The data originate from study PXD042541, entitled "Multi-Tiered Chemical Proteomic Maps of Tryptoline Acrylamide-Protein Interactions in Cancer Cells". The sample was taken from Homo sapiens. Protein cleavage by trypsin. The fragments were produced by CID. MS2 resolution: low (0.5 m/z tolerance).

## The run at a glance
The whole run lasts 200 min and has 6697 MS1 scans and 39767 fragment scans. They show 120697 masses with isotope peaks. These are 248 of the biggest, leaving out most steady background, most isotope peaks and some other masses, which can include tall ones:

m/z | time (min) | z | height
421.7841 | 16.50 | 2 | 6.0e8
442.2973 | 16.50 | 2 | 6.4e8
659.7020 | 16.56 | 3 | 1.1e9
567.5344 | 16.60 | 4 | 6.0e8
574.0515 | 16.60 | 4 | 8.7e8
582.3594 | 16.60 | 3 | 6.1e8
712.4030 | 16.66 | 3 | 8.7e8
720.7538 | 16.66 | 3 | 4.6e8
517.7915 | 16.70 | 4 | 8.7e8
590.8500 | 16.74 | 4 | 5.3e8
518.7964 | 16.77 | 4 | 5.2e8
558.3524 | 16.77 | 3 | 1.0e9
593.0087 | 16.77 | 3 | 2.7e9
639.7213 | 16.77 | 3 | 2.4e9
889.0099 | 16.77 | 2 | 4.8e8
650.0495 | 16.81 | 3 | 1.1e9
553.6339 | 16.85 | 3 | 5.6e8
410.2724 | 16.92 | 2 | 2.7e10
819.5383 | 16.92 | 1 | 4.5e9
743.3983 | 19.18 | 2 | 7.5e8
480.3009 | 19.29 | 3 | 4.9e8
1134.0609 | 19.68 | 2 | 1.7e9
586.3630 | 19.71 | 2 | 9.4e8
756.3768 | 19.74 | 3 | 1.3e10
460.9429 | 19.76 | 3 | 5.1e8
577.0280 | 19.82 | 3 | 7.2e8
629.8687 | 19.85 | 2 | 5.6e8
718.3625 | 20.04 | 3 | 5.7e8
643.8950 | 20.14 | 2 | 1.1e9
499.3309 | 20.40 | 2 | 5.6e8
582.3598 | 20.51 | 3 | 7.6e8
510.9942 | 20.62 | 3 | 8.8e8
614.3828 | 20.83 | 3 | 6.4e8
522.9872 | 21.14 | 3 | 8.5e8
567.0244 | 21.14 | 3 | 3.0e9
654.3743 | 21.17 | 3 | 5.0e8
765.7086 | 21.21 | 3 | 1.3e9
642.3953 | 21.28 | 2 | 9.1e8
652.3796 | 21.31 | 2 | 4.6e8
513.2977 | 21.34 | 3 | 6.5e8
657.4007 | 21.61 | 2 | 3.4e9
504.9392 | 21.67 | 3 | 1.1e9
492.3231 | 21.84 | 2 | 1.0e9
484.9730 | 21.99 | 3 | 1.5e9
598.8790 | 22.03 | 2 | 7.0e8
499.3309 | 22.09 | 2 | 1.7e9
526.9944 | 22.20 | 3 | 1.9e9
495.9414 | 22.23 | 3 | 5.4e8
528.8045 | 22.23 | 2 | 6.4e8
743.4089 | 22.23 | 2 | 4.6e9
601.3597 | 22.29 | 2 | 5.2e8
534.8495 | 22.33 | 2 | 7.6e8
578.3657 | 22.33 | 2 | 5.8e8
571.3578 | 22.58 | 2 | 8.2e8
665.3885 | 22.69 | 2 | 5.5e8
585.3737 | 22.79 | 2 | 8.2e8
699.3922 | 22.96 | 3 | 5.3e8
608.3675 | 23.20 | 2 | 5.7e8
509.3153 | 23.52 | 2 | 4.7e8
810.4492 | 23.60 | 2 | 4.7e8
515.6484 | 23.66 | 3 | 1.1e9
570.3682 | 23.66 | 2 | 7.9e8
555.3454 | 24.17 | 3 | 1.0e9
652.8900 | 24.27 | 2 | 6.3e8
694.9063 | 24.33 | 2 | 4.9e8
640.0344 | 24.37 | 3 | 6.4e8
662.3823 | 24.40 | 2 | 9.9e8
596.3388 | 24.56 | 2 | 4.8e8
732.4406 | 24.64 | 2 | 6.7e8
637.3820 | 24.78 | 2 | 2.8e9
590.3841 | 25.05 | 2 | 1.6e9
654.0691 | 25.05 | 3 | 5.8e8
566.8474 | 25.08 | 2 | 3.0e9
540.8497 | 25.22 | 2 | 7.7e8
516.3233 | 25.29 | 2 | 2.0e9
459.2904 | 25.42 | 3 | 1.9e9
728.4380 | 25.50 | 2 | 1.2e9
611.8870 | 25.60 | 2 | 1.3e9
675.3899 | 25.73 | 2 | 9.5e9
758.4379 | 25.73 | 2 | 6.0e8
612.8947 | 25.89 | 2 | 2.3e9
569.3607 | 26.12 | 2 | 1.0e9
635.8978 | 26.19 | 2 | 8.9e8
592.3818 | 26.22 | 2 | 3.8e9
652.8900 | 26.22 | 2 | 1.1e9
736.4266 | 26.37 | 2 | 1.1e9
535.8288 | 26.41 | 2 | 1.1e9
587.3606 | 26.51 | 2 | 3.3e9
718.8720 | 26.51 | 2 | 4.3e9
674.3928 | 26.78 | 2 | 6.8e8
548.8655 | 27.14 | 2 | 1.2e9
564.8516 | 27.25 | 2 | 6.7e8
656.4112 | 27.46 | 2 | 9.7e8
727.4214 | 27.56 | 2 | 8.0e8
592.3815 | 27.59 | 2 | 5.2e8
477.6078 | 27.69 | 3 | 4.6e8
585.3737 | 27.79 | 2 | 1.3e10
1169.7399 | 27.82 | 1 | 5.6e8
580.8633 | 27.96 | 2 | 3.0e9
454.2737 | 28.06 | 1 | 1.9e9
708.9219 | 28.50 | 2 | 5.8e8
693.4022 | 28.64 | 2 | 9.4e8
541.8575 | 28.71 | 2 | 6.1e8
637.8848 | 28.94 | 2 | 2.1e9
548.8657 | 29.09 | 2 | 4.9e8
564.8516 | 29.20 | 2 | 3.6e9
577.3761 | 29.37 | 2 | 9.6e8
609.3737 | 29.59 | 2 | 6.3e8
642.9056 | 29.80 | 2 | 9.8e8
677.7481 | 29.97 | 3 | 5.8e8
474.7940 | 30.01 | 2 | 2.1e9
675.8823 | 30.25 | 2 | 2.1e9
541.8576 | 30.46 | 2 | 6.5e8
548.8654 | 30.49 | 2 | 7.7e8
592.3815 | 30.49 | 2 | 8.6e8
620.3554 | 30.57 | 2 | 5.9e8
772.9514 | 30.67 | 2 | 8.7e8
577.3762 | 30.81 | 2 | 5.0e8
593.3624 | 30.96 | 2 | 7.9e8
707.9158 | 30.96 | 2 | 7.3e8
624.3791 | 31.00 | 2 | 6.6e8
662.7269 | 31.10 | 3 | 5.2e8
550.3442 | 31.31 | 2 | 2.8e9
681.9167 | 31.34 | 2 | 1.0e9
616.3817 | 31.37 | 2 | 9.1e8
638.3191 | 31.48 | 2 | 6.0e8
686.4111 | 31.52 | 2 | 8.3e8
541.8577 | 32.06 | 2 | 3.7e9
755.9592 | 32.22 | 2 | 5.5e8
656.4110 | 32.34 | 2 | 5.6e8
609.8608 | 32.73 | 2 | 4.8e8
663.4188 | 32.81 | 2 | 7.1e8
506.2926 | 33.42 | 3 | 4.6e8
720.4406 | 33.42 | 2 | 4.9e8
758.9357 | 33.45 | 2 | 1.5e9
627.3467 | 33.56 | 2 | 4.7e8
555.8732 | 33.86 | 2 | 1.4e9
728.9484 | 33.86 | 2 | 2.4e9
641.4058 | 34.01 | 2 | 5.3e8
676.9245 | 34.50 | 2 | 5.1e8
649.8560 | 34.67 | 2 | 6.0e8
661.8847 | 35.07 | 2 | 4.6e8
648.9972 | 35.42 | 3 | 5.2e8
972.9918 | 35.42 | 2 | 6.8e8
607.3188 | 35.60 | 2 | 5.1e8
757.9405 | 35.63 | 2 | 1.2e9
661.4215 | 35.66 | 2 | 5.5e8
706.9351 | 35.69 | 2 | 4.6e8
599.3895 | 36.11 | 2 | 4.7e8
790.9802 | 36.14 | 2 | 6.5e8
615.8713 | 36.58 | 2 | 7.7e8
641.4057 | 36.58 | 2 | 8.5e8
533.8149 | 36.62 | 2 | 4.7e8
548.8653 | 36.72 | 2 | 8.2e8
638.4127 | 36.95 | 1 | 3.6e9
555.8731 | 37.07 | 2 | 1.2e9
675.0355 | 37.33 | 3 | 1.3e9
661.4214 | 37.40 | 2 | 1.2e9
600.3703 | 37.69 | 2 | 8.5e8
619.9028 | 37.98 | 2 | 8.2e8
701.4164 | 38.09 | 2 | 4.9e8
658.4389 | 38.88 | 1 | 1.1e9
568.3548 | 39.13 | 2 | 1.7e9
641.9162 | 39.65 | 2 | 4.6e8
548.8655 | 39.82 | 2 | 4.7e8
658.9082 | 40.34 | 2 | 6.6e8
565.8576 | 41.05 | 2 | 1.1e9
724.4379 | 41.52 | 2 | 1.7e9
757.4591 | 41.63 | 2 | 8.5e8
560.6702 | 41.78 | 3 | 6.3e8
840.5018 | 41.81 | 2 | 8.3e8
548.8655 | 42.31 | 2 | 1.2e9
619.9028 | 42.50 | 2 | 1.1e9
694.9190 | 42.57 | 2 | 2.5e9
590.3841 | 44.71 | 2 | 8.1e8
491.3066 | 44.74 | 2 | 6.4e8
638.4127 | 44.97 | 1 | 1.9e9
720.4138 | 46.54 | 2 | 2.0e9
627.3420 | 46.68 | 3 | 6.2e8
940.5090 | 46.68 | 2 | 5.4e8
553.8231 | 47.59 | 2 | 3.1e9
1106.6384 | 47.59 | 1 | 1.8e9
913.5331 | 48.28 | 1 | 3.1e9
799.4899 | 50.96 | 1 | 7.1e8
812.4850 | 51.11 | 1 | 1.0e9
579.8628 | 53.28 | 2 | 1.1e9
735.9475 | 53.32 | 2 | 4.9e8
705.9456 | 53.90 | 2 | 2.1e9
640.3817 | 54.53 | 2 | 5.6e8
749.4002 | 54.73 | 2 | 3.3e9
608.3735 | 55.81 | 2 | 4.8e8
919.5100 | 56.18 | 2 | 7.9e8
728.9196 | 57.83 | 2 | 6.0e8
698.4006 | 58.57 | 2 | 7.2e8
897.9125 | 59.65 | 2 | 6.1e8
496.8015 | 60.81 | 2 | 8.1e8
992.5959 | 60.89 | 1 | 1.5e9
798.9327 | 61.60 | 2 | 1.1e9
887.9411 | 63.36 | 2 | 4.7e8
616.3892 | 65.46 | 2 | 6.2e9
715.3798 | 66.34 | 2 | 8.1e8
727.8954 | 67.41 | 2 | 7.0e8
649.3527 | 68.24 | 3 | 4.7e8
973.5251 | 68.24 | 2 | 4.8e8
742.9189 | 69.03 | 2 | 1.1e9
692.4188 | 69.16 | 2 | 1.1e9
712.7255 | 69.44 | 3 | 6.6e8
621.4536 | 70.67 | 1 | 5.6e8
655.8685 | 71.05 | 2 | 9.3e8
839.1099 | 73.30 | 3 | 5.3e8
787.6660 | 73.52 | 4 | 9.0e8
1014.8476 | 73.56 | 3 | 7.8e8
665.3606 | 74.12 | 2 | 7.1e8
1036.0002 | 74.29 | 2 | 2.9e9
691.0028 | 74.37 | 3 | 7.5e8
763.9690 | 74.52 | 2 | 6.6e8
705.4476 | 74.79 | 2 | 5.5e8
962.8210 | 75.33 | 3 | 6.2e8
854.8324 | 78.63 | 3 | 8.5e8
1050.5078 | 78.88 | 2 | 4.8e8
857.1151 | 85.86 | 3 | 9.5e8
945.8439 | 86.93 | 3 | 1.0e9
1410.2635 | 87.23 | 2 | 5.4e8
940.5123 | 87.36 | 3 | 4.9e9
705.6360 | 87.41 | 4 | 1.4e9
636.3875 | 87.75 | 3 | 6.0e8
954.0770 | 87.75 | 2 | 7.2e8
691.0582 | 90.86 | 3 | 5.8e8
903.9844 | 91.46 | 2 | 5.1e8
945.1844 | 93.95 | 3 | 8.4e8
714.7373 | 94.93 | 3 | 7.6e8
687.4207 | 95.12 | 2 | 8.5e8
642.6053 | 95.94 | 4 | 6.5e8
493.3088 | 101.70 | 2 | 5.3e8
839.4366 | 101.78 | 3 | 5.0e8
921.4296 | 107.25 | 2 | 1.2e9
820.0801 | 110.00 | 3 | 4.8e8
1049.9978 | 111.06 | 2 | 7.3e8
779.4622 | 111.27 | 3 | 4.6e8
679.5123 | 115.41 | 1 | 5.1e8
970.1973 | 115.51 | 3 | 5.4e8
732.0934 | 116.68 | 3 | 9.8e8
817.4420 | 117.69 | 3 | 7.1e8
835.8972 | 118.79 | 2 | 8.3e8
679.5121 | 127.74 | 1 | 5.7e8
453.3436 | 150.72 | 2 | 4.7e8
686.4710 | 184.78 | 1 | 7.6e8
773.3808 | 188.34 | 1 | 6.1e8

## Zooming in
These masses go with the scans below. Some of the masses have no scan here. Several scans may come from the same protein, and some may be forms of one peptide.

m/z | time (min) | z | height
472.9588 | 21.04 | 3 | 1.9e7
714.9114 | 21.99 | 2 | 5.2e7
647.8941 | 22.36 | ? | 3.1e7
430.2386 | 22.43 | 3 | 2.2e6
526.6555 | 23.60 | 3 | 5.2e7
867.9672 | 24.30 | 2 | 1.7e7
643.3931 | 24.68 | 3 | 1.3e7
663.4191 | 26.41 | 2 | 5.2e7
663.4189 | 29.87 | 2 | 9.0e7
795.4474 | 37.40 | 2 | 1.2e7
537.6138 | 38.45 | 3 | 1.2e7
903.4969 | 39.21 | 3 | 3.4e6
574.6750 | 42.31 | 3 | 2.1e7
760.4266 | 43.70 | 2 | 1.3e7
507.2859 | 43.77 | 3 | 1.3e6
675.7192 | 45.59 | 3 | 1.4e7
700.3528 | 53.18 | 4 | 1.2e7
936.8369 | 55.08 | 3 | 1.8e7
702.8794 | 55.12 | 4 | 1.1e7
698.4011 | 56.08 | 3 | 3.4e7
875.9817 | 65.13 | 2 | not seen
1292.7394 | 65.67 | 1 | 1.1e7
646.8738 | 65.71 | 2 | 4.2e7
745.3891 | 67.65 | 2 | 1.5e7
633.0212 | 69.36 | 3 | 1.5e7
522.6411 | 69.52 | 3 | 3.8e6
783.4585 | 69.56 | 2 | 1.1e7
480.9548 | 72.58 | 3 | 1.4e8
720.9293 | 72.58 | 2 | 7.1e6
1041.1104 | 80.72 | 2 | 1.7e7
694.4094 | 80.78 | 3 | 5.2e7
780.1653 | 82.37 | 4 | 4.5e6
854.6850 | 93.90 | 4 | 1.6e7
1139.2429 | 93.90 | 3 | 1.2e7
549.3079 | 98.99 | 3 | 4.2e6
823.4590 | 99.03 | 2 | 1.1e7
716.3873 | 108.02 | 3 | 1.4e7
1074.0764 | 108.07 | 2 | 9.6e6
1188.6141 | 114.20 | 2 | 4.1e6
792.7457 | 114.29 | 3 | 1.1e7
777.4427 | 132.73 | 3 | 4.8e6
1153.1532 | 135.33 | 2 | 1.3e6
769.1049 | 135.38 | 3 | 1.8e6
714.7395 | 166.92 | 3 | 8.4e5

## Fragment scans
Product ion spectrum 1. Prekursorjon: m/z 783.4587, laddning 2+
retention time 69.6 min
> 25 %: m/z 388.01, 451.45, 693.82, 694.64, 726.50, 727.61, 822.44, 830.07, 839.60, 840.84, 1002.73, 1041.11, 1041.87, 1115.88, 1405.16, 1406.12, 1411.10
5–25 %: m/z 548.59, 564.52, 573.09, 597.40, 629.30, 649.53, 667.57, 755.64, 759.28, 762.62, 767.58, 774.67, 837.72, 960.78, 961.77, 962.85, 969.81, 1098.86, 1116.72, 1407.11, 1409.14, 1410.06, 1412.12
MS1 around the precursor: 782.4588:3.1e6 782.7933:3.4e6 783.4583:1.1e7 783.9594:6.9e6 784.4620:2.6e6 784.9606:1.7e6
Interpreted peaks: y1 +K(+304.21) = 451.45 | y2 +L = 564.52 | y3 +Y = 727.61 | y5 +EI = 969.81 | y6 +E = 1098.86 | b2 +(+304.21)-YE = 597.40 | b3 +E = 726.50 | b4 +I = 839.60 | b5 +Y = 1002.73 | b6 +L = 1115.88 | precursor-H2O(2+) = 774.67 | b6 iso1 = 1116.72
Best candidate: (+304.21)-YEEIYLK(+304.21) - 0.99

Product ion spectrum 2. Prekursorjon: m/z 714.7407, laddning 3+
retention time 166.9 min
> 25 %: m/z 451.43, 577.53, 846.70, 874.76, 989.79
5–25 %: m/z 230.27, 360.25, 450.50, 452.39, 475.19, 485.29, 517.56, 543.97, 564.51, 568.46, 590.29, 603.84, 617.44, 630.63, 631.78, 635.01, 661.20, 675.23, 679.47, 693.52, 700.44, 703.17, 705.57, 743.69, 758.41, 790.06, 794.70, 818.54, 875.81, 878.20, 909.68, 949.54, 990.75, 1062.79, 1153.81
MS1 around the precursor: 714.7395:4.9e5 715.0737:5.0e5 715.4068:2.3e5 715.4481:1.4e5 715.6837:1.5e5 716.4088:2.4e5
Interpreted peaks: y1 +K(+304.21) = 451.43 | y2 +L = 564.51 | y3 +D = 679.47 | y4 +D = 794.70 | y5 +D = 909.68 | y7 +PF = 1153.81 | y7(2+) = 577.53 | y8(2+) +D = 635.01 | y9(2+) +M = 700.44 | b2 +(+304.21)-VI = 517.56 | b3 +I = 630.63 | b4 +L = 743.69 | b5 +M = 874.76 | b6 +D = 989.79 | b7(2+) +P = 543.97 | b8(2+) +F = 617.44 | b9(2+) +D = 675.23 | b11(2+) +DD = 790.06 | b12(2+) +L = 846.70 | y7-H2O(2+) = 568.46 | y1 iso1 = 452.39 | b3 iso1 = 631.78 | b5 iso1 = 875.81 | b6 iso1 = 990.75
Best candidate: (+304.21)-VIILMDPFDDDLK(+304.21) - 0.99

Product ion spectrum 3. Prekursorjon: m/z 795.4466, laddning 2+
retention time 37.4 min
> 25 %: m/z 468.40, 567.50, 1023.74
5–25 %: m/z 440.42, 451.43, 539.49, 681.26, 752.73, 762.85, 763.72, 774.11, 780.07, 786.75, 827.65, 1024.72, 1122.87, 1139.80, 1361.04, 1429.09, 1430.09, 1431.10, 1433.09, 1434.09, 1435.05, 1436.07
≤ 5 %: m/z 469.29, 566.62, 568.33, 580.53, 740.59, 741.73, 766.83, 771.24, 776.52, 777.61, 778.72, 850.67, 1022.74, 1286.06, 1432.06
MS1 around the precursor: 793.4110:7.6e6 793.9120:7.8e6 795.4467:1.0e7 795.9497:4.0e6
Interpreted peaks: y1 +K(+304.21) = 451.43 | y2 +E = 580.53 | y3 +C(+57.02) = 740.59 | y4 +S = 827.65 | y6 +PV = 1023.74 | y7 +V = 1122.87 | b1 +(+304.21)-Y = 468.40 | b2 +V = 567.50 | b4 +PV = 763.72 | b5 +S = 850.67 | b7 +C(+57.02)E = 1139.80 | a1 = 440.42 | a2 = 539.49 | precursor-H2O(2+) = 786.75 | b1 iso1 = 469.29 | b2 iso1 = 568.33 | y6 iso1 = 1024.72
Best candidate: (+304.21)-YVPVSC(+57.02)EK(+304.21) - 0.99

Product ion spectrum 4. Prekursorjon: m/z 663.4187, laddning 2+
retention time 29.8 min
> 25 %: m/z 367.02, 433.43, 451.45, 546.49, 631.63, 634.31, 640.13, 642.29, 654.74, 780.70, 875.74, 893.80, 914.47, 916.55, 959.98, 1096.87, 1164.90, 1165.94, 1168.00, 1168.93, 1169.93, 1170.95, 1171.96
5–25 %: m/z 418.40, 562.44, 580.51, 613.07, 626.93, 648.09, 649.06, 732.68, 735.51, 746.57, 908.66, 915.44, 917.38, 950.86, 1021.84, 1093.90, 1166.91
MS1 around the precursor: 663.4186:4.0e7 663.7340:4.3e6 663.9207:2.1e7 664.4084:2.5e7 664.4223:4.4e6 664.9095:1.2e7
Interpreted peaks: y1 +K(+304.21) = 451.45 | y4 +TEV = 780.70 | y5 +I = 893.80 | y6 +G = 950.86 | b2 +(+304.21)-AG = 433.43 | b3 +I = 546.49 | b6 +TEV = 875.74 | precursor-H2O(2+) = 654.74
Best candidate: (+304.21)-AGITEVK(+304.21) - 0.30; alternatively (+304.21)-AGELSLK(+304.21) - 0.05
Another sequence also explains some of the peaks.

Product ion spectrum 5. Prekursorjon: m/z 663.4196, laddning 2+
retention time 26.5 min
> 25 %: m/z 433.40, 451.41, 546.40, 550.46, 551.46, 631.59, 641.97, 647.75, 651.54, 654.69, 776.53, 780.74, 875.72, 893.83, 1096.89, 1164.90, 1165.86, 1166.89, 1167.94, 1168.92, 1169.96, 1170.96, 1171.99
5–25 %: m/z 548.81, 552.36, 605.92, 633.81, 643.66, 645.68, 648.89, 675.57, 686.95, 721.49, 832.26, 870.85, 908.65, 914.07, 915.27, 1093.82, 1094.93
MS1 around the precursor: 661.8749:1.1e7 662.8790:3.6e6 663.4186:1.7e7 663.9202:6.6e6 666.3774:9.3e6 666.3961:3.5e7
Interpreted peaks: y1 +K(+304.21) = 451.41 | y2 +V = 550.46 | y4 +TE = 780.74 | y5 +I = 893.83 | b2 +(+304.21)-AG = 433.40 | b3 +I = 546.40 | b5 +TE = 776.53 | b6 +V = 875.72 | precursor-H2O(2+) = 654.69
Best candidate: (+304.21)-AGITEVK(+304.21) - 0.60

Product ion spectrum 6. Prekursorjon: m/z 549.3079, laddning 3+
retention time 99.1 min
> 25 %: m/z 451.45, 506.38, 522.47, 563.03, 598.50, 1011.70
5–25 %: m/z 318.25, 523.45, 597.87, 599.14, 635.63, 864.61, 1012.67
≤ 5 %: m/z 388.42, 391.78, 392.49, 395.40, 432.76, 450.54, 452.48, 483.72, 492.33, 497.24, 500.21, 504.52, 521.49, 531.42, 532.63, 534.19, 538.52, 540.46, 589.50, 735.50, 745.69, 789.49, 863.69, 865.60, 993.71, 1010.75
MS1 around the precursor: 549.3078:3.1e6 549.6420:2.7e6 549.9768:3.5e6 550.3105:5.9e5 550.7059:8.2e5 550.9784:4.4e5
Interpreted peaks: y1 +K(+304.21) = 451.45 | y2 +A = 522.47 | y3 +L = 635.63 | y4(2+) +F = 391.78 | b3 +(+304.21)-EWD = 735.50 | b4 +E = 864.61 | b5 +F = 1011.70 | b5(2+) = 506.38 | b6(2+) +L = 563.03 | b7(2+) +A = 598.50 | y2-H2O = 504.52 | y1 iso1 = 452.48 | y2 iso1 = 523.45 | b4 iso1 = 865.60 | b5 iso1 = 1012.67
Best candidate: (+304.21)-EWDEFLAK(+304.21) - 0.99

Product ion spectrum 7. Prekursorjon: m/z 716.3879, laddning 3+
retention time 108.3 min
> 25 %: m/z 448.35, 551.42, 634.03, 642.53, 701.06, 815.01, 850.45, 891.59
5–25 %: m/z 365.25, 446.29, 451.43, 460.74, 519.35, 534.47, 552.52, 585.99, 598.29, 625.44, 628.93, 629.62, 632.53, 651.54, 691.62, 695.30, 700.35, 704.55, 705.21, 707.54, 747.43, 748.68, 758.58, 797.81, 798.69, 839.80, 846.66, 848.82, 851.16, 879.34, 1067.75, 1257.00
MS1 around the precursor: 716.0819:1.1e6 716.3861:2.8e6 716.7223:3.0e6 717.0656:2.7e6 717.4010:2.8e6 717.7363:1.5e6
Interpreted peaks: y4 = 448.35 | y5 +A = 519.35 | y6 +L = 632.53 | y7 +D = 747.43 | y8 +V = 846.66 | y12(2+) = 628.93 | b6 = 891.59 | b10(2+) = 651.54 | b11(2+) +V = 701.06 | b12(2+) +D = 758.58 | b13(2+) +L = 815.01 | b14(2+) +A = 850.45 | b15(2+) +G = 879.34 | b9-H2O(2+) = 585.99 | b10-H2O(2+) = 642.53
Best candidate: (+304.21)-GLQC(+57.02)GAPLSLVDLAGSER - 0.90

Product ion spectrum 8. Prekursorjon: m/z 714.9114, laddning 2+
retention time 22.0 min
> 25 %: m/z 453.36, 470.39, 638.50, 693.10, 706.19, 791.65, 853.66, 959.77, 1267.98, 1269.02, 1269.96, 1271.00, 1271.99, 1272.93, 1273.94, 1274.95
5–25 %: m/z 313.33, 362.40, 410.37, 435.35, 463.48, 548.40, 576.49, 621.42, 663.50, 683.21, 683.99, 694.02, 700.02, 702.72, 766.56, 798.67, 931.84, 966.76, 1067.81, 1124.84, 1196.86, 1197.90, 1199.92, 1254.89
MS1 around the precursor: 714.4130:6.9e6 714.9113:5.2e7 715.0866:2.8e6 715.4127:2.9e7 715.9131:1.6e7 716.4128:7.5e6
Interpreted peaks: y4 = 470.39 | y6 +PA = 638.50 | y8 +GA = 766.56 | y9 +S = 853.66 | y10 +L = 966.76 | y11 +T = 1067.81 | b1 +(+304.21)-G = 362.40 | b2 +T = 463.48 | b3 +L = 576.49 | b4 +S = 663.50 | b6 +GA = 791.65 | b8 +PA = 959.77 | b11 +PPT = 1254.89 | y4-NH3 = 453.36 | y6-NH3 = 621.42 | b5-H2O = 702.72 | a2 = 435.35 | a3 = 548.40 | precursor-H2O(2+) = 706.19
Best candidate: (+304.21)-GTLSGAPAPPTR - 0.99

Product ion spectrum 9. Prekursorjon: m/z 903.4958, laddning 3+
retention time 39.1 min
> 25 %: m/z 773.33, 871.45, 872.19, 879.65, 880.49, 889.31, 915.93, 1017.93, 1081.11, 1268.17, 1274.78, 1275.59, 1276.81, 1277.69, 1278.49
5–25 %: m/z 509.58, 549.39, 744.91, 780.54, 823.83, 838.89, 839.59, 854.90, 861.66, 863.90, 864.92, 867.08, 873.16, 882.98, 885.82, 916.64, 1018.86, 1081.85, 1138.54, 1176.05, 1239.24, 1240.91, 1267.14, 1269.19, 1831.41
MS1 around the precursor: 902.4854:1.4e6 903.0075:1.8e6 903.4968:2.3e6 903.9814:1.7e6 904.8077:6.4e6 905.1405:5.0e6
Interpreted peaks: y6 = 1017.93 | y6(2+) = 509.58 | y8 +GT = 1176.05 | y11(2+) +PSQ = 744.91 | y12(2+) +G = 773.33 | y13(2+) +T = 823.83 | y14(2+) +S = 867.08 | y15(2+) +P = 915.93 | y20(2+) = 1138.54 | b2 +(+304.21)-ED = 549.39 | b5 +SGS = 780.54 | b6 +V = 879.65 | b20(2+) = 1268.17 | b6-H2O = 861.66 | b6 iso1 = 880.49 | y6 iso1 = 1018.86
Best candidate: (+304.21)-EDSGSVPSTGPSQGTPISLK(+304.21)R - 0.99

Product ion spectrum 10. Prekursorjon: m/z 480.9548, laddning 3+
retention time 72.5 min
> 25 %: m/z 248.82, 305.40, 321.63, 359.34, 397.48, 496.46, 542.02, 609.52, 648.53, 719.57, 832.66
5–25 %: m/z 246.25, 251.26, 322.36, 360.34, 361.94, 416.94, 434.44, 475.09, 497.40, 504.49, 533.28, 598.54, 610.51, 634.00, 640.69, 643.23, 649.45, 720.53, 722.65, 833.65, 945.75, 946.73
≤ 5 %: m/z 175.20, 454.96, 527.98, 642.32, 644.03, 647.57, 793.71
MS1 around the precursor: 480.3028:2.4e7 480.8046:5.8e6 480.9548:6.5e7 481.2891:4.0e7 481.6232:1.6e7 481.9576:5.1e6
Interpreted peaks: y1 +R = 175.20 | y2 +A = 246.25 | y3 +L = 359.34 | y4 +H = 496.46 | y4(2+) = 248.82 | y5 +L = 609.52 | y5(2+) = 305.40 | y6 +L = 722.65 | y6(2+) = 361.94 | y7 +A = 793.71 | y7(2+) = 397.48 | y8(2+) +D = 454.96 | y9(2+) +V = 504.49 | b1 +(+304.21)-E = 434.44 | b3 +VD = 648.53 | b4 +A = 719.57 | b5 +L = 832.66 | b5(2+) = 416.94 | b6 +L = 945.75 | b7(2+) +H = 542.02 | b8(2+) +L = 598.54 | b9(2+) +A = 634.00 | precursor-H2O(3+) = 475.09 | y3 iso1 = 360.34 | y4 iso1 = 497.40 | y5 iso1 = 610.51 | b3 iso1 = 649.45 | b4 iso1 = 720.53 | b5 iso1 = 833.65 | b6 iso1 = 946.73
Best candidate: (+304.21)-EVDALLHLAR - 0.99

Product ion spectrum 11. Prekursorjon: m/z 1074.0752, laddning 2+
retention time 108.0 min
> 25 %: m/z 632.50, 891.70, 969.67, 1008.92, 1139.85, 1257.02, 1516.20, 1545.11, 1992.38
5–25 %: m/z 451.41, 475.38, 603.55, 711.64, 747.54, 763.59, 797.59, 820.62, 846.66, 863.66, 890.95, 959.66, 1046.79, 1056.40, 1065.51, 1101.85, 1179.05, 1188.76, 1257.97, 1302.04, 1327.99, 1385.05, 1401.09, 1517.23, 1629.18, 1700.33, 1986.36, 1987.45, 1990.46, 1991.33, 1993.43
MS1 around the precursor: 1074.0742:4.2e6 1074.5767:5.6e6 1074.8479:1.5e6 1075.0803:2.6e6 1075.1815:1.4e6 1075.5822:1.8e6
Same neutral mass as scan 7, at another charge and at about the same time. The peaks in common include that scan's b6, y6, y7 and y8.
Interpreted peaks: y6 = 632.50 | y7 +D = 747.54 | y8 +V = 846.66 | y9 +L = 959.66 | y10 +S = 1046.79 | y12 +PL = 1257.02 | y13 +A = 1327.99 | y14 +G = 1385.05 | y15 +C(+57.02) = 1545.11 | b2 +(+304.21)-GL = 475.38 | b3 +Q = 603.55 | b4 +C(+57.02) = 763.59 | b5 +G = 820.62 | b6 +A = 891.70 | b8 +PL = 1101.85 | b9 +S = 1188.76 | b10 +L = 1302.04 | b11 +V = 1401.09 | b12 +D = 1516.20 | b13 +L = 1629.18 | b14 +A = 1700.33 | a6 = 863.66 | precursor-H2O(2+) = 1065.51 | y12 iso1 = 1257.97 | b12 iso1 = 1517.23
Best candidate: (+304.21)-GLQC(+57.02)GAPLSLVDLAGSER - 0.99

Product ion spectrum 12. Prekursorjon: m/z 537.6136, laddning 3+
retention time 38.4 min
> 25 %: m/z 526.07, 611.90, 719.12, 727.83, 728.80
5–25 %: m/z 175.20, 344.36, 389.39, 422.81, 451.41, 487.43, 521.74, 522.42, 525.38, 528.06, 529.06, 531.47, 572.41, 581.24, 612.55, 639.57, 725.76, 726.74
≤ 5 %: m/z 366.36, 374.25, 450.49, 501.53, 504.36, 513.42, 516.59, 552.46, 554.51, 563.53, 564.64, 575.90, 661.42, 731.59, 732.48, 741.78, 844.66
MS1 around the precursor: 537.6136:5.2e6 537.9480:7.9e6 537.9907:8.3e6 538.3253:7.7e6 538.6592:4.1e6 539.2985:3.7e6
Interpreted peaks: y1 +R = 175.20 | y3 +VD = 389.39 | y4 +D = 504.36 | y9(2+) = 575.90 | b6(2+) = 554.51 | b7(2+) +D = 611.90 | b8(2+) +V = 661.42 | b9(2+) +D = 719.12 | y4-NH3 = 487.43
Best candidate: (+304.21)-RPFSWEDVDR - 0.95

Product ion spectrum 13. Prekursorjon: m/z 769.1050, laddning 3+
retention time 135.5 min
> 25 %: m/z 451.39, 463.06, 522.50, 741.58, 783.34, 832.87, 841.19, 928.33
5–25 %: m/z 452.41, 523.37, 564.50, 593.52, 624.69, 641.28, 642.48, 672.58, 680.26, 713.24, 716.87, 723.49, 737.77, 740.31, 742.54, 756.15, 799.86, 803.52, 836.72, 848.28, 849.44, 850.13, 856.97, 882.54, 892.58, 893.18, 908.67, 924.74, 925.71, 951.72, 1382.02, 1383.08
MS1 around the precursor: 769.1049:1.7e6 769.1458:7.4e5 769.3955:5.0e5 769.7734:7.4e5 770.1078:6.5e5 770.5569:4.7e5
Interpreted peaks: y1 +K(+304.21) = 451.39 | y2 +A = 522.50 | y3 +A = 593.52 | y6 +PSF = 924.74 | y6(2+) = 463.06 | y12(2+) = 783.34 | y13(2+) +V = 832.87 | b7 = 642.48 | b8 +V = 741.58 | b14 = 1382.02 | b15(2+) +P = 740.31 | b17(2+) +SF = 856.97 | b18(2+) +A = 892.58 | b19(2+) +A = 928.33 | b17-H2O(2+) = 848.28 | b8-H2O or y4-NH3 = 723.49 | y1 iso1 = 452.41 | y2 iso1 = 523.37 | b8 iso1 = 742.54 | y6 iso1 = 925.71 | b14 iso1 = 1383.08
Best candidate: SSLVGVVVPDTDVLPSFAAK(+304.21) - 0.90

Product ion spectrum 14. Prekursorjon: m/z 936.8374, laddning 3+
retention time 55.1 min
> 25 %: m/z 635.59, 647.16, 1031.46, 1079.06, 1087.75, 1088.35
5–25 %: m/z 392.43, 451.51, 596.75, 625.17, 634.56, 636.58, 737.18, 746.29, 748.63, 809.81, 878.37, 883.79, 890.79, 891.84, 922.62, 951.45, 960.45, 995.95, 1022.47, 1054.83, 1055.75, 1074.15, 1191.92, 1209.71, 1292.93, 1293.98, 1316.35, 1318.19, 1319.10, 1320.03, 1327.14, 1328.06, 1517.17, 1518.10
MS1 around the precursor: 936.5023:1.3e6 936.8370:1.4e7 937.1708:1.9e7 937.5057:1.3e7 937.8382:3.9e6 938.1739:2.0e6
Interpreted peaks: y1 +K(+304.21) = 451.51 | y3 +PS = 635.59 | y4 +I = 748.63 | y6 +AA = 890.79 | y10 = 1319.10 | y12 +PT = 1517.17 | y13(2+) +T = 809.81 | y14(2+) +H = 878.37 | b1 +(+304.21)-S = 392.43 | b7 = 1054.83 | b8 +H = 1191.92 | b8(2+) = 596.75 | b9 +T = 1292.93 | b9(2+) = 647.16 | b11(2+) +PT = 746.29 | b15(2+) = 960.45 | b16(2+) +A = 995.95 | b17(2+) +A = 1031.46 | b18(2+) +I = 1087.75 | b11-H2O(2+) = 737.18 | b15-H2O(2+) = 951.45 | b17-H2O(2+) = 1022.47 | y3 iso1 = 636.58 | y6 iso1 = 891.84 | b7 iso1 = 1055.75 | b9 iso1 = 1293.98 | y10 iso1 = 1320.03 | y12 iso1 = 1518.10
Best candidate: (+304.21)-SPSTTYLHTPTPSEDAAIPSK(+304.21) - 0.99

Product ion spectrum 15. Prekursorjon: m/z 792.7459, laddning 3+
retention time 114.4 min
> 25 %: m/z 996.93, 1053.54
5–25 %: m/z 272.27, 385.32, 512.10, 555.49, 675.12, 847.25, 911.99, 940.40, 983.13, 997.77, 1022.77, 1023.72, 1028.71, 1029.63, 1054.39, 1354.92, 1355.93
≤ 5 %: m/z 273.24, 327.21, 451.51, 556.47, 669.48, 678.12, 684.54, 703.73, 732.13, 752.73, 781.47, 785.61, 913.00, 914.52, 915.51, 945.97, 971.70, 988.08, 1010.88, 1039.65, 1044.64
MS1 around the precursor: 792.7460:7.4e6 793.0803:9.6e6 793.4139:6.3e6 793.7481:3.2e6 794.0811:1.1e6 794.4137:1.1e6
Interpreted peaks: y2 +PR = 272.27 | y3 +I = 385.32 | y5 +GL = 555.49 | y6 +E = 684.54 | y9 +PQL = 1022.77 | y9(2+) = 512.10 | y13(2+) = 675.12 | y14(2+) +G = 703.73 | y15(2+) +G = 732.13 | b4 = 785.61 | b5 +E = 914.52 | b6 +G = 971.70 | b7 +G = 1028.71 | b11 = 1354.92 | b11(2+) = 678.12 | b14(2+) +PQL = 847.25 | b16(2+) +EG = 940.40 | b17(2+) +L = 996.93 | b13-H2O(2+) = 781.47 | y5 iso1 = 556.47 | b5 iso1 = 915.51 | b7 iso1 = 1029.63 | b11 iso1 = 1355.93
Best candidate: (+304.21)-TFTMEGGPGGDPQLEGLIPR - 0.99

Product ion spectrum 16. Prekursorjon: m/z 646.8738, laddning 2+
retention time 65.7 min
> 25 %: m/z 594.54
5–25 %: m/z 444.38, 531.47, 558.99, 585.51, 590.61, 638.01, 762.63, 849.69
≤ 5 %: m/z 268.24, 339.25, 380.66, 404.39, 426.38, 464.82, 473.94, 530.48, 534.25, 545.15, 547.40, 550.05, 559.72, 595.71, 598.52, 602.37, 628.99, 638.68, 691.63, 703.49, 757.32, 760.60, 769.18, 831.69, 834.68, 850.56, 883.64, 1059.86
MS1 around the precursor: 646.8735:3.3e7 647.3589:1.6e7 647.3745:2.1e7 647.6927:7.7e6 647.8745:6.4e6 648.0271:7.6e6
Interpreted peaks: y5 = 444.38 | y6 +S = 531.47 | b3 +(+304.21)-ATL = 590.61 | b5 +TA = 762.63 | b6 +S = 849.69 | y5-H2O = 426.38 | precursor-H2O(2+) = 638.01 | b6 iso1 = 850.56
Best candidate: (+304.21)-ATLTASPLGAS - 0.99

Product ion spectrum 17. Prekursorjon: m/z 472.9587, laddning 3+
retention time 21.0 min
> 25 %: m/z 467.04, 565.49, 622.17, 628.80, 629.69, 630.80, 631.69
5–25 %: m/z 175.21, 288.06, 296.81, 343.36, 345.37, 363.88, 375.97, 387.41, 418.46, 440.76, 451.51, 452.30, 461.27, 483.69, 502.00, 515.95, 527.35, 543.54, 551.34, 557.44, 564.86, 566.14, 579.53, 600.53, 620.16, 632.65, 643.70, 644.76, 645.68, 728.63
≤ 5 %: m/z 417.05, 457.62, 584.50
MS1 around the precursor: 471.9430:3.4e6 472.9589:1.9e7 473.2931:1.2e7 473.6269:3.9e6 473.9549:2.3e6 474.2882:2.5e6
Interpreted peaks: y1 +R = 175.21 | y3 +VL = 387.41 | y5 +GV = 543.54 | y6 +G = 600.53 | y7 +Q = 728.63 | b1 +(+304.21)-L = 418.46 | b3(2+) +RD = 345.37 | b7(2+) = 515.95 | b8(2+) +V = 565.49 | b9(2+) +L = 622.17 | b2-NH3 = 557.44
Best candidate: (+304.21)-LRDQGGVVLR - 0.98

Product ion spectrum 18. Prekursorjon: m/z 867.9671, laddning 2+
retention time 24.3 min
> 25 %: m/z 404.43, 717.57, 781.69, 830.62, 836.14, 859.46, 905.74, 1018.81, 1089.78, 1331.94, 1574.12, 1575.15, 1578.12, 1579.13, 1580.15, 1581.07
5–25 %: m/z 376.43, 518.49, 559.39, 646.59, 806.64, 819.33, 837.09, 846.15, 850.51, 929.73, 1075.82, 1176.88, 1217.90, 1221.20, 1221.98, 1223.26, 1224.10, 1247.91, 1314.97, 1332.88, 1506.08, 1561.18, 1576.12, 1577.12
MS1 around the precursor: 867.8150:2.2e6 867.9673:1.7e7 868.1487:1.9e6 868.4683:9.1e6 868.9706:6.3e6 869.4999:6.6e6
Interpreted peaks: y5 = 559.39 | y7 +GT = 717.57 | y8 +I = 830.62 | y9 +V = 929.73 | y10 +C(+57.02) = 1089.78 | y11 +Q = 1217.90 | y12 +N = 1331.94 | b1 +(+304.21)-V = 404.43 | b2 +N = 518.49 | b3 +Q = 646.59 | b4 +C(+57.02) = 806.64 | b5 +V = 905.74 | b6 +I = 1018.81 | b7 +G = 1075.82 | b8 +T = 1176.88 | b9 +A = 1247.91 | a1 = 376.43 | precursor-H2O(2+) = 859.46 | y12 iso1 = 1332.88
Best candidate: (+304.21)-VNQC(+57.02)VIGTAQANR - 0.99

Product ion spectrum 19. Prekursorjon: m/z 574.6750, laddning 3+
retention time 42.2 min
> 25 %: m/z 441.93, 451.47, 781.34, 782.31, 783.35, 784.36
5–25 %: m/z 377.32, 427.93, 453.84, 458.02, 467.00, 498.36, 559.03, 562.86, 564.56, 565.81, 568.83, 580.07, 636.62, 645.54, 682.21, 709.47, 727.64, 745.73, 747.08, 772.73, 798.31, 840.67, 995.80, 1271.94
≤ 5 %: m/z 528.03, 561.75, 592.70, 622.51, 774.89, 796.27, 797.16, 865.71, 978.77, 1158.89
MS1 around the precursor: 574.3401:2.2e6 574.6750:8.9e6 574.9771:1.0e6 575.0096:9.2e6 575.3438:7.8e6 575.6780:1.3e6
Relative to scan 1, the neutral mass is about 156.10 Da heavier. The peaks in common include scan 1's y1, y2 and y3. Moved by the same mass: scan 1's b4 to 995.80 (b5 here), b5 to 1158.89 (b6 here), b6 to 1271.94 (b7 here).
Interpreted peaks: y1 +K(+304.21) = 451.47 | y2 +L = 564.56 | y3 +Y = 727.64 | y4 +I = 840.67 | b3(2+) +(+304.21)-RYE = 377.32 | b4(2+) +E = 441.93 | b5 +I = 995.80 | b5(2+) = 498.36 | b6 +Y = 1158.89 | b6(2+) = 580.07 | b7 +L = 1271.94 | b7(2+) = 636.62 | y7-H2O(2+) = 622.51 | precursor-H2O(3+) = 568.83
Best candidate: (+304.21)-RYEEIYLK(+304.21) - 0.99

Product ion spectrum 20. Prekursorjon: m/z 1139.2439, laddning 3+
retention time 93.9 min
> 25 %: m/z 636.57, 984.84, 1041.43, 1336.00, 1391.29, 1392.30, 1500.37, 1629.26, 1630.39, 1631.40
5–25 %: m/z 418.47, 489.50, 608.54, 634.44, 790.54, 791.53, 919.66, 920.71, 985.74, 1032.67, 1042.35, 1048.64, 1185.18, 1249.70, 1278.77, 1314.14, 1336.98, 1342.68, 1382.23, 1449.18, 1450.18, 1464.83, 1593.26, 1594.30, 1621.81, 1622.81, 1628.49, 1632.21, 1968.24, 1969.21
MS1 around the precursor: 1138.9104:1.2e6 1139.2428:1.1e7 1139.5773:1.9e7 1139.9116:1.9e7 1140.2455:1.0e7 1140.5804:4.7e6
Interpreted peaks: y7 = 634.44 | y9 +GV = 790.54 | y11 +EE = 1048.64 | y13 +TE = 1278.77 | y16 +PC(+57.02)K(+304.21) = 1968.24 | y16(2+) = 984.84 | y17(2+) +I = 1041.43 | b1 +(+304.21)-L = 418.47 | b2 +A = 489.50 | b3 +F = 636.57 | b10 = 1336.00 | b25(2+) = 1593.26 | a3 = 608.54 | b6 or y10 = 919.66 | y9 iso1 = 791.53 | b10 iso1 = 1336.98 | y16 iso1 = 1969.21
Best candidate: (+304.21)-LAFPGETLSDIPC(+57.02)K(+304.21)TEEEGVGC(+57.02)GGAGR - 0.99

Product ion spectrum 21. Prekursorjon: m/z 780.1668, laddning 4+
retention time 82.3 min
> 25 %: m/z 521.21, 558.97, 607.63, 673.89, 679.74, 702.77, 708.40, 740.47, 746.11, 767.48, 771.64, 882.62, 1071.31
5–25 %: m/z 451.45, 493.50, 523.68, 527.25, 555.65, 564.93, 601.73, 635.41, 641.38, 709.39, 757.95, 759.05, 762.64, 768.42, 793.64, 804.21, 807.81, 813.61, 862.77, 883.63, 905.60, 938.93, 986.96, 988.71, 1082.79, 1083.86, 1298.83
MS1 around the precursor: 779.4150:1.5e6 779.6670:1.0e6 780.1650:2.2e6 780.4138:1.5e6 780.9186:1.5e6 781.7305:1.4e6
Interpreted peaks: y6 = 767.48 | y7 +D = 882.62 | y9 +SI = 1082.79 | y11 +TD = 1298.83 | b4 = 793.64 | b6(2+) +HD = 523.68 | b10(3+) = 607.63 | b12(3+) +TD = 679.74 | b17(3+) = 862.77 | y6 iso1 = 768.42 | y7 iso1 = 883.63 | y9 iso1 = 1083.86
Best candidate: (+304.21)-LFLDHDK(+304.21)TLQTDSIDSFETQR - 0.99

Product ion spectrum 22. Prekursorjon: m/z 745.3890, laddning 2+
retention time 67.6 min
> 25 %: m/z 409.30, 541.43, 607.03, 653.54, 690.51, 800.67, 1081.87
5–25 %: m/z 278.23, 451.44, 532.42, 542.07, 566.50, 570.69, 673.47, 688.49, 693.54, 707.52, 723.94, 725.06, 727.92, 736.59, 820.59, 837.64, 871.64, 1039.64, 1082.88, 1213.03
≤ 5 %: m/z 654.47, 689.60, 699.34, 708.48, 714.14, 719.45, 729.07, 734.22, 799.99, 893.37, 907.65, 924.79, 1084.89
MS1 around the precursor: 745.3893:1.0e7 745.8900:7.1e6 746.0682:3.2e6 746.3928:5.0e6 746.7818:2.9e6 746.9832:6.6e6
Interpreted peaks: y1 +K(+304.21) = 451.44 | y2 +D = 566.50 | y3 +S = 653.54 | y4 +F = 800.67 | y5 +A = 871.64 | y7 +PL = 1081.87 | y7(2+) = 541.43 | y8(2+) +M = 607.03 | y9(2+) +Y = 688.49 | b2 +NY = 278.23 | b3 +M = 409.30 | b6 +PLA = 690.51 | b7 +F = 837.64 | b8 +S = 924.79 | b9 +D = 1039.64 | y7-H2O(2+) = 532.42 | b6-NH3 = 673.47 | b7-NH3 = 820.59 | b8-NH3 = 907.65 | precursor-H2O(2+) = 736.59 | y3 iso1 = 654.47 | y7 iso1 = 1082.88
Best candidate: NYMPLAFSDK(+304.21) - 0.99

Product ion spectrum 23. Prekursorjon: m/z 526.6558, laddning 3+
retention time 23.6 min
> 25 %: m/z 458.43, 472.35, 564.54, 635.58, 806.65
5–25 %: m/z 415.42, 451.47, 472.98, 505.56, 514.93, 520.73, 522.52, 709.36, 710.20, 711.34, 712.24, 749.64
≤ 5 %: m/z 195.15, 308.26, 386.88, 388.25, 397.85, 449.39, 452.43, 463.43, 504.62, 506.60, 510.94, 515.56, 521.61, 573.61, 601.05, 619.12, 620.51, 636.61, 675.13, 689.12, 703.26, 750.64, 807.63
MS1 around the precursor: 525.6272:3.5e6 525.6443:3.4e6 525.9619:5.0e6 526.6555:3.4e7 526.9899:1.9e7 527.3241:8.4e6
Interpreted peaks: y1 +K(+304.21) = 451.47 | y2 +A = 522.52 | y3 +L = 635.58 | y4(2+) +H = 386.88 | y5(2+) +G = 415.42 | b3 +(+304.21)-TTL = 620.51 | b4 +E = 749.64 | b5 +G = 806.65 | b6(2+) +H = 472.35 | b8(2+) +LA = 564.54 | y2-NH3 = 505.56 | b6-H2O(2+) = 463.43 | y1 iso1 = 452.43 | y2-NH3 iso1 = 506.60 | y3 iso1 = 636.61 | b4 iso1 = 750.64 | b5 iso1 = 807.63
Best candidate: (+304.21)-TTLEGHLAK(+304.21) - 0.99

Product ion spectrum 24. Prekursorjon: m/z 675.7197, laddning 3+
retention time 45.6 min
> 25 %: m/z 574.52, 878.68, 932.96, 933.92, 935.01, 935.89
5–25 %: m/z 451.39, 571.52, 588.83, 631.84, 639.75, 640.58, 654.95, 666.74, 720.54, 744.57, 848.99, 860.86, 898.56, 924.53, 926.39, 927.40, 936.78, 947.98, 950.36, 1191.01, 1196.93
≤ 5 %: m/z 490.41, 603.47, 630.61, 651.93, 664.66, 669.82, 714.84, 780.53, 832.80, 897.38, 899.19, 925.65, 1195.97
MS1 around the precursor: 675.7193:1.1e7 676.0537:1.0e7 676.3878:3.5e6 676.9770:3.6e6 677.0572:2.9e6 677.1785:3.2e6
Interpreted peaks: y3 +LK(+304.21)R = 720.54 | y7(2+) = 574.52 | y8(2+) +D = 631.84 | b2 +(+304.21)-GQ = 490.41 | b3 +L = 603.47 | b5 +C(+57.02)D = 878.68 | b8(2+) +LNA = 588.83 | b11(2+) +ELK(+304.21) = 926.39 | precursor-H2O(3+) = 669.82
Best candidate: (+304.21)-GQLC(+57.02)DLNAELK(+304.21)R - 0.99

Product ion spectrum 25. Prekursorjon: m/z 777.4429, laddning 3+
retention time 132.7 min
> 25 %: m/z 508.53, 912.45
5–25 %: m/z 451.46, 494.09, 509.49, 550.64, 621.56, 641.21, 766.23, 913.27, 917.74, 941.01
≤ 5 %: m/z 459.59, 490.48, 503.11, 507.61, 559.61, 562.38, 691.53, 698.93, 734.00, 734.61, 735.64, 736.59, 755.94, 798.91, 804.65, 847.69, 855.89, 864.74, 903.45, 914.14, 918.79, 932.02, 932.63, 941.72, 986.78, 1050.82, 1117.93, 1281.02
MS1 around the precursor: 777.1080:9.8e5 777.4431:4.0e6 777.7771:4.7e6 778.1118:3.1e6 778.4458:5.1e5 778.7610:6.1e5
Interpreted peaks: y1 +K(+304.21) = 451.46 | y2 +G = 508.53 | y3 +L = 621.56 | y4 +N = 735.64 | y5 +E = 864.74 | y14(2+) = 941.72 | b4 = 691.53 | b5 +I = 804.65 | b8 +LSL = 1117.93 | b8(2+) = 559.61 | b9(2+) +Y = 641.21 | b11(2+) +DA = 734.00 | b14(2+) +ENL = 912.45 | y5-NH3 = 847.69 | b8-H2O(2+) = 550.64 | y2 iso1 = 509.49 | y4 iso1 = 736.59
Best candidate: (+304.21)-SGIEILSLYDAENLGK(+304.21) - 0.99

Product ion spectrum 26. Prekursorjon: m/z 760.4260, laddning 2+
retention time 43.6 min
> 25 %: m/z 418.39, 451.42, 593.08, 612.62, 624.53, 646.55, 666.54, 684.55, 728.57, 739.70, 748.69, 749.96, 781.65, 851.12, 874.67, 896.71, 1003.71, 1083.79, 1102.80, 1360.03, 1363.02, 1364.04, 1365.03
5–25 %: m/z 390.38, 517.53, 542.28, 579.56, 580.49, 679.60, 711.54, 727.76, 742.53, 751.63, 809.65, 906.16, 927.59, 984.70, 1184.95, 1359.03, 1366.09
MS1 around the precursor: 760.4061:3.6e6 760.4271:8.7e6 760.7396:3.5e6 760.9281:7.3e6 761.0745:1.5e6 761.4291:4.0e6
Interpreted peaks: y6 = 624.53 | y7 +S = 711.54 | y8 +Y = 874.67 | y9 +E = 1003.71 | y10 +V = 1102.80 | b1 +(+304.21)-I = 418.39 | b2 +V = 517.53 | b3 +E = 646.55 | b4 +Y = 809.65 | b5 +S = 896.71 | a1 = 390.38 | a4 = 781.65 | precursor-H2O(2+) = 751.63
Best candidate: (+304.21)-IVEYSPPSAPR - 0.99

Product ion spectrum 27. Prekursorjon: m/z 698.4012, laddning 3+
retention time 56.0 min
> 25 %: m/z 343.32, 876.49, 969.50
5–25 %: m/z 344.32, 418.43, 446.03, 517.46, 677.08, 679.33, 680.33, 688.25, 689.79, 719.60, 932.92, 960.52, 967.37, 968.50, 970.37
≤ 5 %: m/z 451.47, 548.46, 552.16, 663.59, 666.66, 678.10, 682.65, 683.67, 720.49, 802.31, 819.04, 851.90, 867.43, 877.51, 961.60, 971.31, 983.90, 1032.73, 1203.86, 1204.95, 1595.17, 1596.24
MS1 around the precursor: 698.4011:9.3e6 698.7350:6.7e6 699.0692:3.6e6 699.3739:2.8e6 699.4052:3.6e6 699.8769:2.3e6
Interpreted peaks: y3 +PAR = 343.32 | y5(2+) +K(+304.21)D = 446.03 | y9(2+) = 688.25 | y11(2+) +LD = 802.31 | y12(2+) +V = 851.90 | b4 = 719.60 | b8 = 1203.86 | b10(2+) +K(+304.21)D = 876.49 | y9-H2O(2+) or y9-NH3(2+) = 679.33 | b4 iso1 = 720.49 | b8 iso1 = 1204.95
Best candidate: (+304.21)-SVLDQLQDK(+304.21)DPAR - 0.99

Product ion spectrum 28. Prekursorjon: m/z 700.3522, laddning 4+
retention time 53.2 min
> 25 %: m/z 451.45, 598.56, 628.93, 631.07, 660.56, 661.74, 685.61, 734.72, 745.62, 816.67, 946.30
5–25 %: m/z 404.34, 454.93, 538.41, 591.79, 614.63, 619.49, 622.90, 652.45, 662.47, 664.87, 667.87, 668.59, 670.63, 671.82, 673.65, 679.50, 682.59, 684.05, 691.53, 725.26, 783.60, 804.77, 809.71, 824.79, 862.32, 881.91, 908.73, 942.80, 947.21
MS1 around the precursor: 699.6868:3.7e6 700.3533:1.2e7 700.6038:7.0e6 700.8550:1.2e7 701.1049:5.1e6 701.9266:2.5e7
Interpreted peaks: y1 +K(+304.21) = 451.45 | y2 +F = 598.56 | y3 +F = 745.62 | y4 +A = 816.67 | y10(2+) = 804.77 | y13(2+) +PGE = 946.30 | b4 = 660.56 | b6 +FT = 908.73 | b12(2+) = 809.71 | b14(2+) +EH = 942.80 | b14(3+) = 628.93 | b16(3+) +VA = 685.61 | b17(3+) +F = 734.72 | b10(2+) or y14(3+) = 664.87
Best candidate: (+304.21)-GSPNFTPGEHC(+57.02)EEHVAFFK(+304.21) - 0.99

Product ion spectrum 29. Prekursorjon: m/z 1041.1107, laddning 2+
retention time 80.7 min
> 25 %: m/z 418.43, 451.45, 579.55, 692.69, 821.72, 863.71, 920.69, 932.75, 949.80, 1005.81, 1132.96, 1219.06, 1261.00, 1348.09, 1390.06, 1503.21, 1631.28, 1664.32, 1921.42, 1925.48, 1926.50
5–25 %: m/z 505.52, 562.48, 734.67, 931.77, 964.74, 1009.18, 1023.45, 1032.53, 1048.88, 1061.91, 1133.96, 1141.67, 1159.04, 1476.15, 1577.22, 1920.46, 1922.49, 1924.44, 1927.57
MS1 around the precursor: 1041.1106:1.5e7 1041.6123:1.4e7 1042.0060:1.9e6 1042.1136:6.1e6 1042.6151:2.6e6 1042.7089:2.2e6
Interpreted peaks: y1 +K(+304.21) = 451.45 | y2 +Q = 579.55 | y3 +L = 692.69 | y4 +E = 821.72 | y5 +Q = 949.80 | y6 +V = 1048.88 | y8 +GL = 1219.06 | y9 +E = 1348.09 | y10 +Q = 1476.15 | y11 +T = 1577.22 | y12 +S = 1664.32 | b1 +(+304.21)-L = 418.43 | b2 +S = 505.52 | b4 +TQ = 734.67 | b5 +E = 863.71 | b6 +G = 920.69 | b8 +LV = 1132.96 | b9 +Q = 1261.00 | b10 +E = 1390.06 | b11 +L = 1503.21 | b12 +Q = 1631.28 | y2-NH3 = 562.48 | y5-H2O = 931.77 | y5-NH3 = 932.75 | precursor-H2O(2+) = 1032.53 | b8 iso1 = 1133.96
Best candidate: (+304.21)-LSTQEGLVQELQK(+304.21) - 0.99

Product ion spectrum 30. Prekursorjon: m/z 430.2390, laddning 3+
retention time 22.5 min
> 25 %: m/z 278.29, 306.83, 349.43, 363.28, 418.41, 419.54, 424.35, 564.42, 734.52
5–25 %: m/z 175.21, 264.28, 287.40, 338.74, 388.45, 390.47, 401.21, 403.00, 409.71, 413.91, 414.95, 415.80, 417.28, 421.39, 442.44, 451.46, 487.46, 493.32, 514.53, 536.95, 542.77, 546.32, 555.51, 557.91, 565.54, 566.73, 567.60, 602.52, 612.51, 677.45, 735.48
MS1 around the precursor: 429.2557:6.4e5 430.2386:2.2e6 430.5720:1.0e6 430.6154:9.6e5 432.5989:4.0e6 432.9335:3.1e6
Interpreted peaks: y1 +R = 175.21 | y4 +EME = 564.42 | y5 +L = 677.45 | y6 +G = 734.52 | b1 +(+304.21)-L = 418.41 | b2 +H = 555.51 | b2(2+) = 278.29 | b3 +G = 612.51 | b3(2+) = 306.83 | b4(2+) +L = 363.28 | b6(2+) +EM = 493.32 | b7(2+) +E = 557.91 | y3-H2O = 417.28 | a1 = 390.47 | precursor-H2O(3+) = 424.35 | b1 iso1 = 419.54 | y4 iso1 = 565.54 | y6 iso1 = 735.48
Best candidate: (+304.21)-LHGLEMER - 0.99

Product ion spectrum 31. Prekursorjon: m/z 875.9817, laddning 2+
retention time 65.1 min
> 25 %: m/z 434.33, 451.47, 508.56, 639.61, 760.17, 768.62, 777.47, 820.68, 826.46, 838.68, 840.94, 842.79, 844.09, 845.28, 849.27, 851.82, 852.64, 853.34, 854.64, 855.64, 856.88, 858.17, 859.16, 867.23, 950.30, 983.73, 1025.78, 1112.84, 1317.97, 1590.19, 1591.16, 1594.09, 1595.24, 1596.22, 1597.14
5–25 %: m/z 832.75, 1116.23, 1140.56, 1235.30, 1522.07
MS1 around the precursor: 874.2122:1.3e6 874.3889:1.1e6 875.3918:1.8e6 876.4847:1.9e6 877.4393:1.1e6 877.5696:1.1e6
Interpreted peaks: y1 +K(+304.21) = 451.47 | y2 +G = 508.56 | y3 +M = 639.61 | y4 +E = 768.62 | y9 = 1317.97 | b1 +(+304.21)-E = 434.33 | b6 = 983.73 | b7 +E = 1112.84 | b5-H2O = 852.64 | precursor-H2O(2+) = 867.23
Best candidate: (+304.21)-ESTTFIEMGK(+304.21) - 0.99

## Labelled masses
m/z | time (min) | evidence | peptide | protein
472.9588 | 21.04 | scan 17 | (+304.21)-LRDQGGVVLR | BRD1
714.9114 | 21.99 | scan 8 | (+304.21)-GTLSGAPAPPTR | KIFC1
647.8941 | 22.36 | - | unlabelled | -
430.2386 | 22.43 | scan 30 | (+304.21)-LHGLEMER | KIFC1
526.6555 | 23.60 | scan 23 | (+304.21)-TTLEGHLAK(+304.21) | KIFC1
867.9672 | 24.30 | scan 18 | (+304.21)-VNQC(+57.02)VIGTAQANR | KIFC1
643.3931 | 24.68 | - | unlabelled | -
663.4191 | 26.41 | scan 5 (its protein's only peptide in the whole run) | (+304.21)-AGITEVK(+304.21) (uncertain) | CPLANE1, if the peptide is right (rests on one peptide)
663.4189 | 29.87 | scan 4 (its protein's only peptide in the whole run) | (+304.21)-AGITEVK(+304.21) (only a guess) | CPLANE1, if the peptide is right (rests on one peptide)
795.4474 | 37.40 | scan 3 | (+304.21)-YVPVSC(+57.02)EK(+304.21) | KIFC1
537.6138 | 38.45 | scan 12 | (+304.21)-RPFSWEDVDR | BRD1
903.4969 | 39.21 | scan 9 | (+304.21)-EDSGSVPSTGPSQGTPISLK(+304.21)R | CHAF1A
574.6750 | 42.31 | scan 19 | (+304.21)-RYEEIYLK(+304.21) | RB1
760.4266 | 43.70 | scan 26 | (+304.21)-IVEYSPPSAPR | BRD1
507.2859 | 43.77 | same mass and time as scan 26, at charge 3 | (+304.21)-IVEYSPPSAPR | BRD1
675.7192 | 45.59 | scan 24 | (+304.21)-GQLC(+57.02)DLNAELK(+304.21)R | KIFC1
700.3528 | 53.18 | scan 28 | (+304.21)-GSPNFTPGEHC(+57.02)EEHVAFFK(+304.21) | RMC1
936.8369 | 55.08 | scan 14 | (+304.21)-SPSTTYLHTPTPSEDAAIPSK(+304.21) | CHAF1A
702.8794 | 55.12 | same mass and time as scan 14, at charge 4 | (+304.21)-SPSTTYLHTPTPSEDAAIPSK(+304.21) | CHAF1A
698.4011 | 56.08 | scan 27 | (+304.21)-SVLDQLQDK(+304.21)DPAR | BRD1
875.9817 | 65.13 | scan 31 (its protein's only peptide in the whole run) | (+304.21)-ESTTFIEMGK(+304.21) | PIGH (rests on one peptide)
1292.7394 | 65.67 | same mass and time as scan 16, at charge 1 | (+304.21)-ATLTASPLGAS | CHAF1A
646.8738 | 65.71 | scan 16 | (+304.21)-ATLTASPLGAS | CHAF1A
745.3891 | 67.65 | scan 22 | NYMPLAFSDK(+304.21) | DCTN4
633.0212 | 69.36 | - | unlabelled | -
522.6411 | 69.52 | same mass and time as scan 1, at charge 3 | (+304.21)-YEEIYLK(+304.21) | RB1
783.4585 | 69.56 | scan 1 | (+304.21)-YEEIYLK(+304.21) | RB1
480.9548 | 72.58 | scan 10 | (+304.21)-EVDALLHLAR | KIFC1
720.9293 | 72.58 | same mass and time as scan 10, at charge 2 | (+304.21)-EVDALLHLAR | KIFC1
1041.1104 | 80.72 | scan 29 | (+304.21)-LSTQEGLVQELQK(+304.21) | KIFC1
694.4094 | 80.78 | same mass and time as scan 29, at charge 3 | (+304.21)-LSTQEGLVQELQK(+304.21) | KIFC1
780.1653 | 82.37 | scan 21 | (+304.21)-LFLDHDK(+304.21)TLQTDSIDSFETQR | RB1
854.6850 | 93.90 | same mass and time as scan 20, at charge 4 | (+304.21)-LAFPGETLSDIPC(+57.02)K(+304.21)TEEEGVGC(+57.02)GGAGR | CHAF1A
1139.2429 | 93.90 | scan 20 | (+304.21)-LAFPGETLSDIPC(+57.02)K(+304.21)TEEEGVGC(+57.02)GGAGR | CHAF1A
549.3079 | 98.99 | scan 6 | (+304.21)-EWDEFLAK(+304.21) | CHAF1A
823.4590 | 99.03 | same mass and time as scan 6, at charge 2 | (+304.21)-EWDEFLAK(+304.21) | CHAF1A
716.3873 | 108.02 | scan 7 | (+304.21)-GLQC(+57.02)GAPLSLVDLAGSER | KIFC1
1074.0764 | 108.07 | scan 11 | (+304.21)-GLQC(+57.02)GAPLSLVDLAGSER | KIFC1
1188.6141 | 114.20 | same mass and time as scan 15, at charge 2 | (+304.21)-TFTMEGGPGGDPQLEGLIPR | KIFC1
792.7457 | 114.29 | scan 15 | (+304.21)-TFTMEGGPGGDPQLEGLIPR | KIFC1
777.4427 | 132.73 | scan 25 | (+304.21)-SGIEILSLYDAENLGK(+304.21) | ACSL5
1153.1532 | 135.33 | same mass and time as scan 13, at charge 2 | SSLVGVVVPDTDVLPSFAAK(+304.21) | ACSL5
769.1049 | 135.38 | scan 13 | SSLVGVVVPDTDVLPSFAAK(+304.21) | ACSL5
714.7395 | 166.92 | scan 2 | (+304.21)-VIILMDPFDDDLK(+304.21) | ACSL5

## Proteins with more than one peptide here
- Scans 1, 19 and 21: 3 peptides of Retinoblastoma-associated protein (RB1, P06400). These scans cover residues 320-327 and 335-355 of its 928 residues.
- Scans 2, 13 and 25: 3 peptides of Long-chain-fatty-acid--CoA ligase 5 (ACSL5, Q9ULC5). These scans cover residues 208-220, 226-241 and 580-599 of its 683 residues.
- Scans 3, 7, 8, 10, 11, 15, 18, 23, 24, 29 and 30: 10 peptides of Kinesin-like protein KIFC1 (KIFC1, Q9BW19). These scans cover residues 141-152, 186-194, 220-232, 290-297, 358-369, 417-436, 504-521, 554-571 and 660-672 of its 673 residues.
- Scans 6, 9, 14, 16 and 20: 5 peptides of Chromatin assembly factor 1 subunit A (CHAF1A, Q13111). These scans cover residues 169-195, 667-674, 775-795, 851-871 and 946-956 of its 956 residues.
- Scans 12, 17, 26 and 27: 4 peptides of Bromodomain-containing protein 1 (BRD1, O95696). These scans cover residues 124-134, 573-585, 655-664 and 693-702 of its 1058 residues.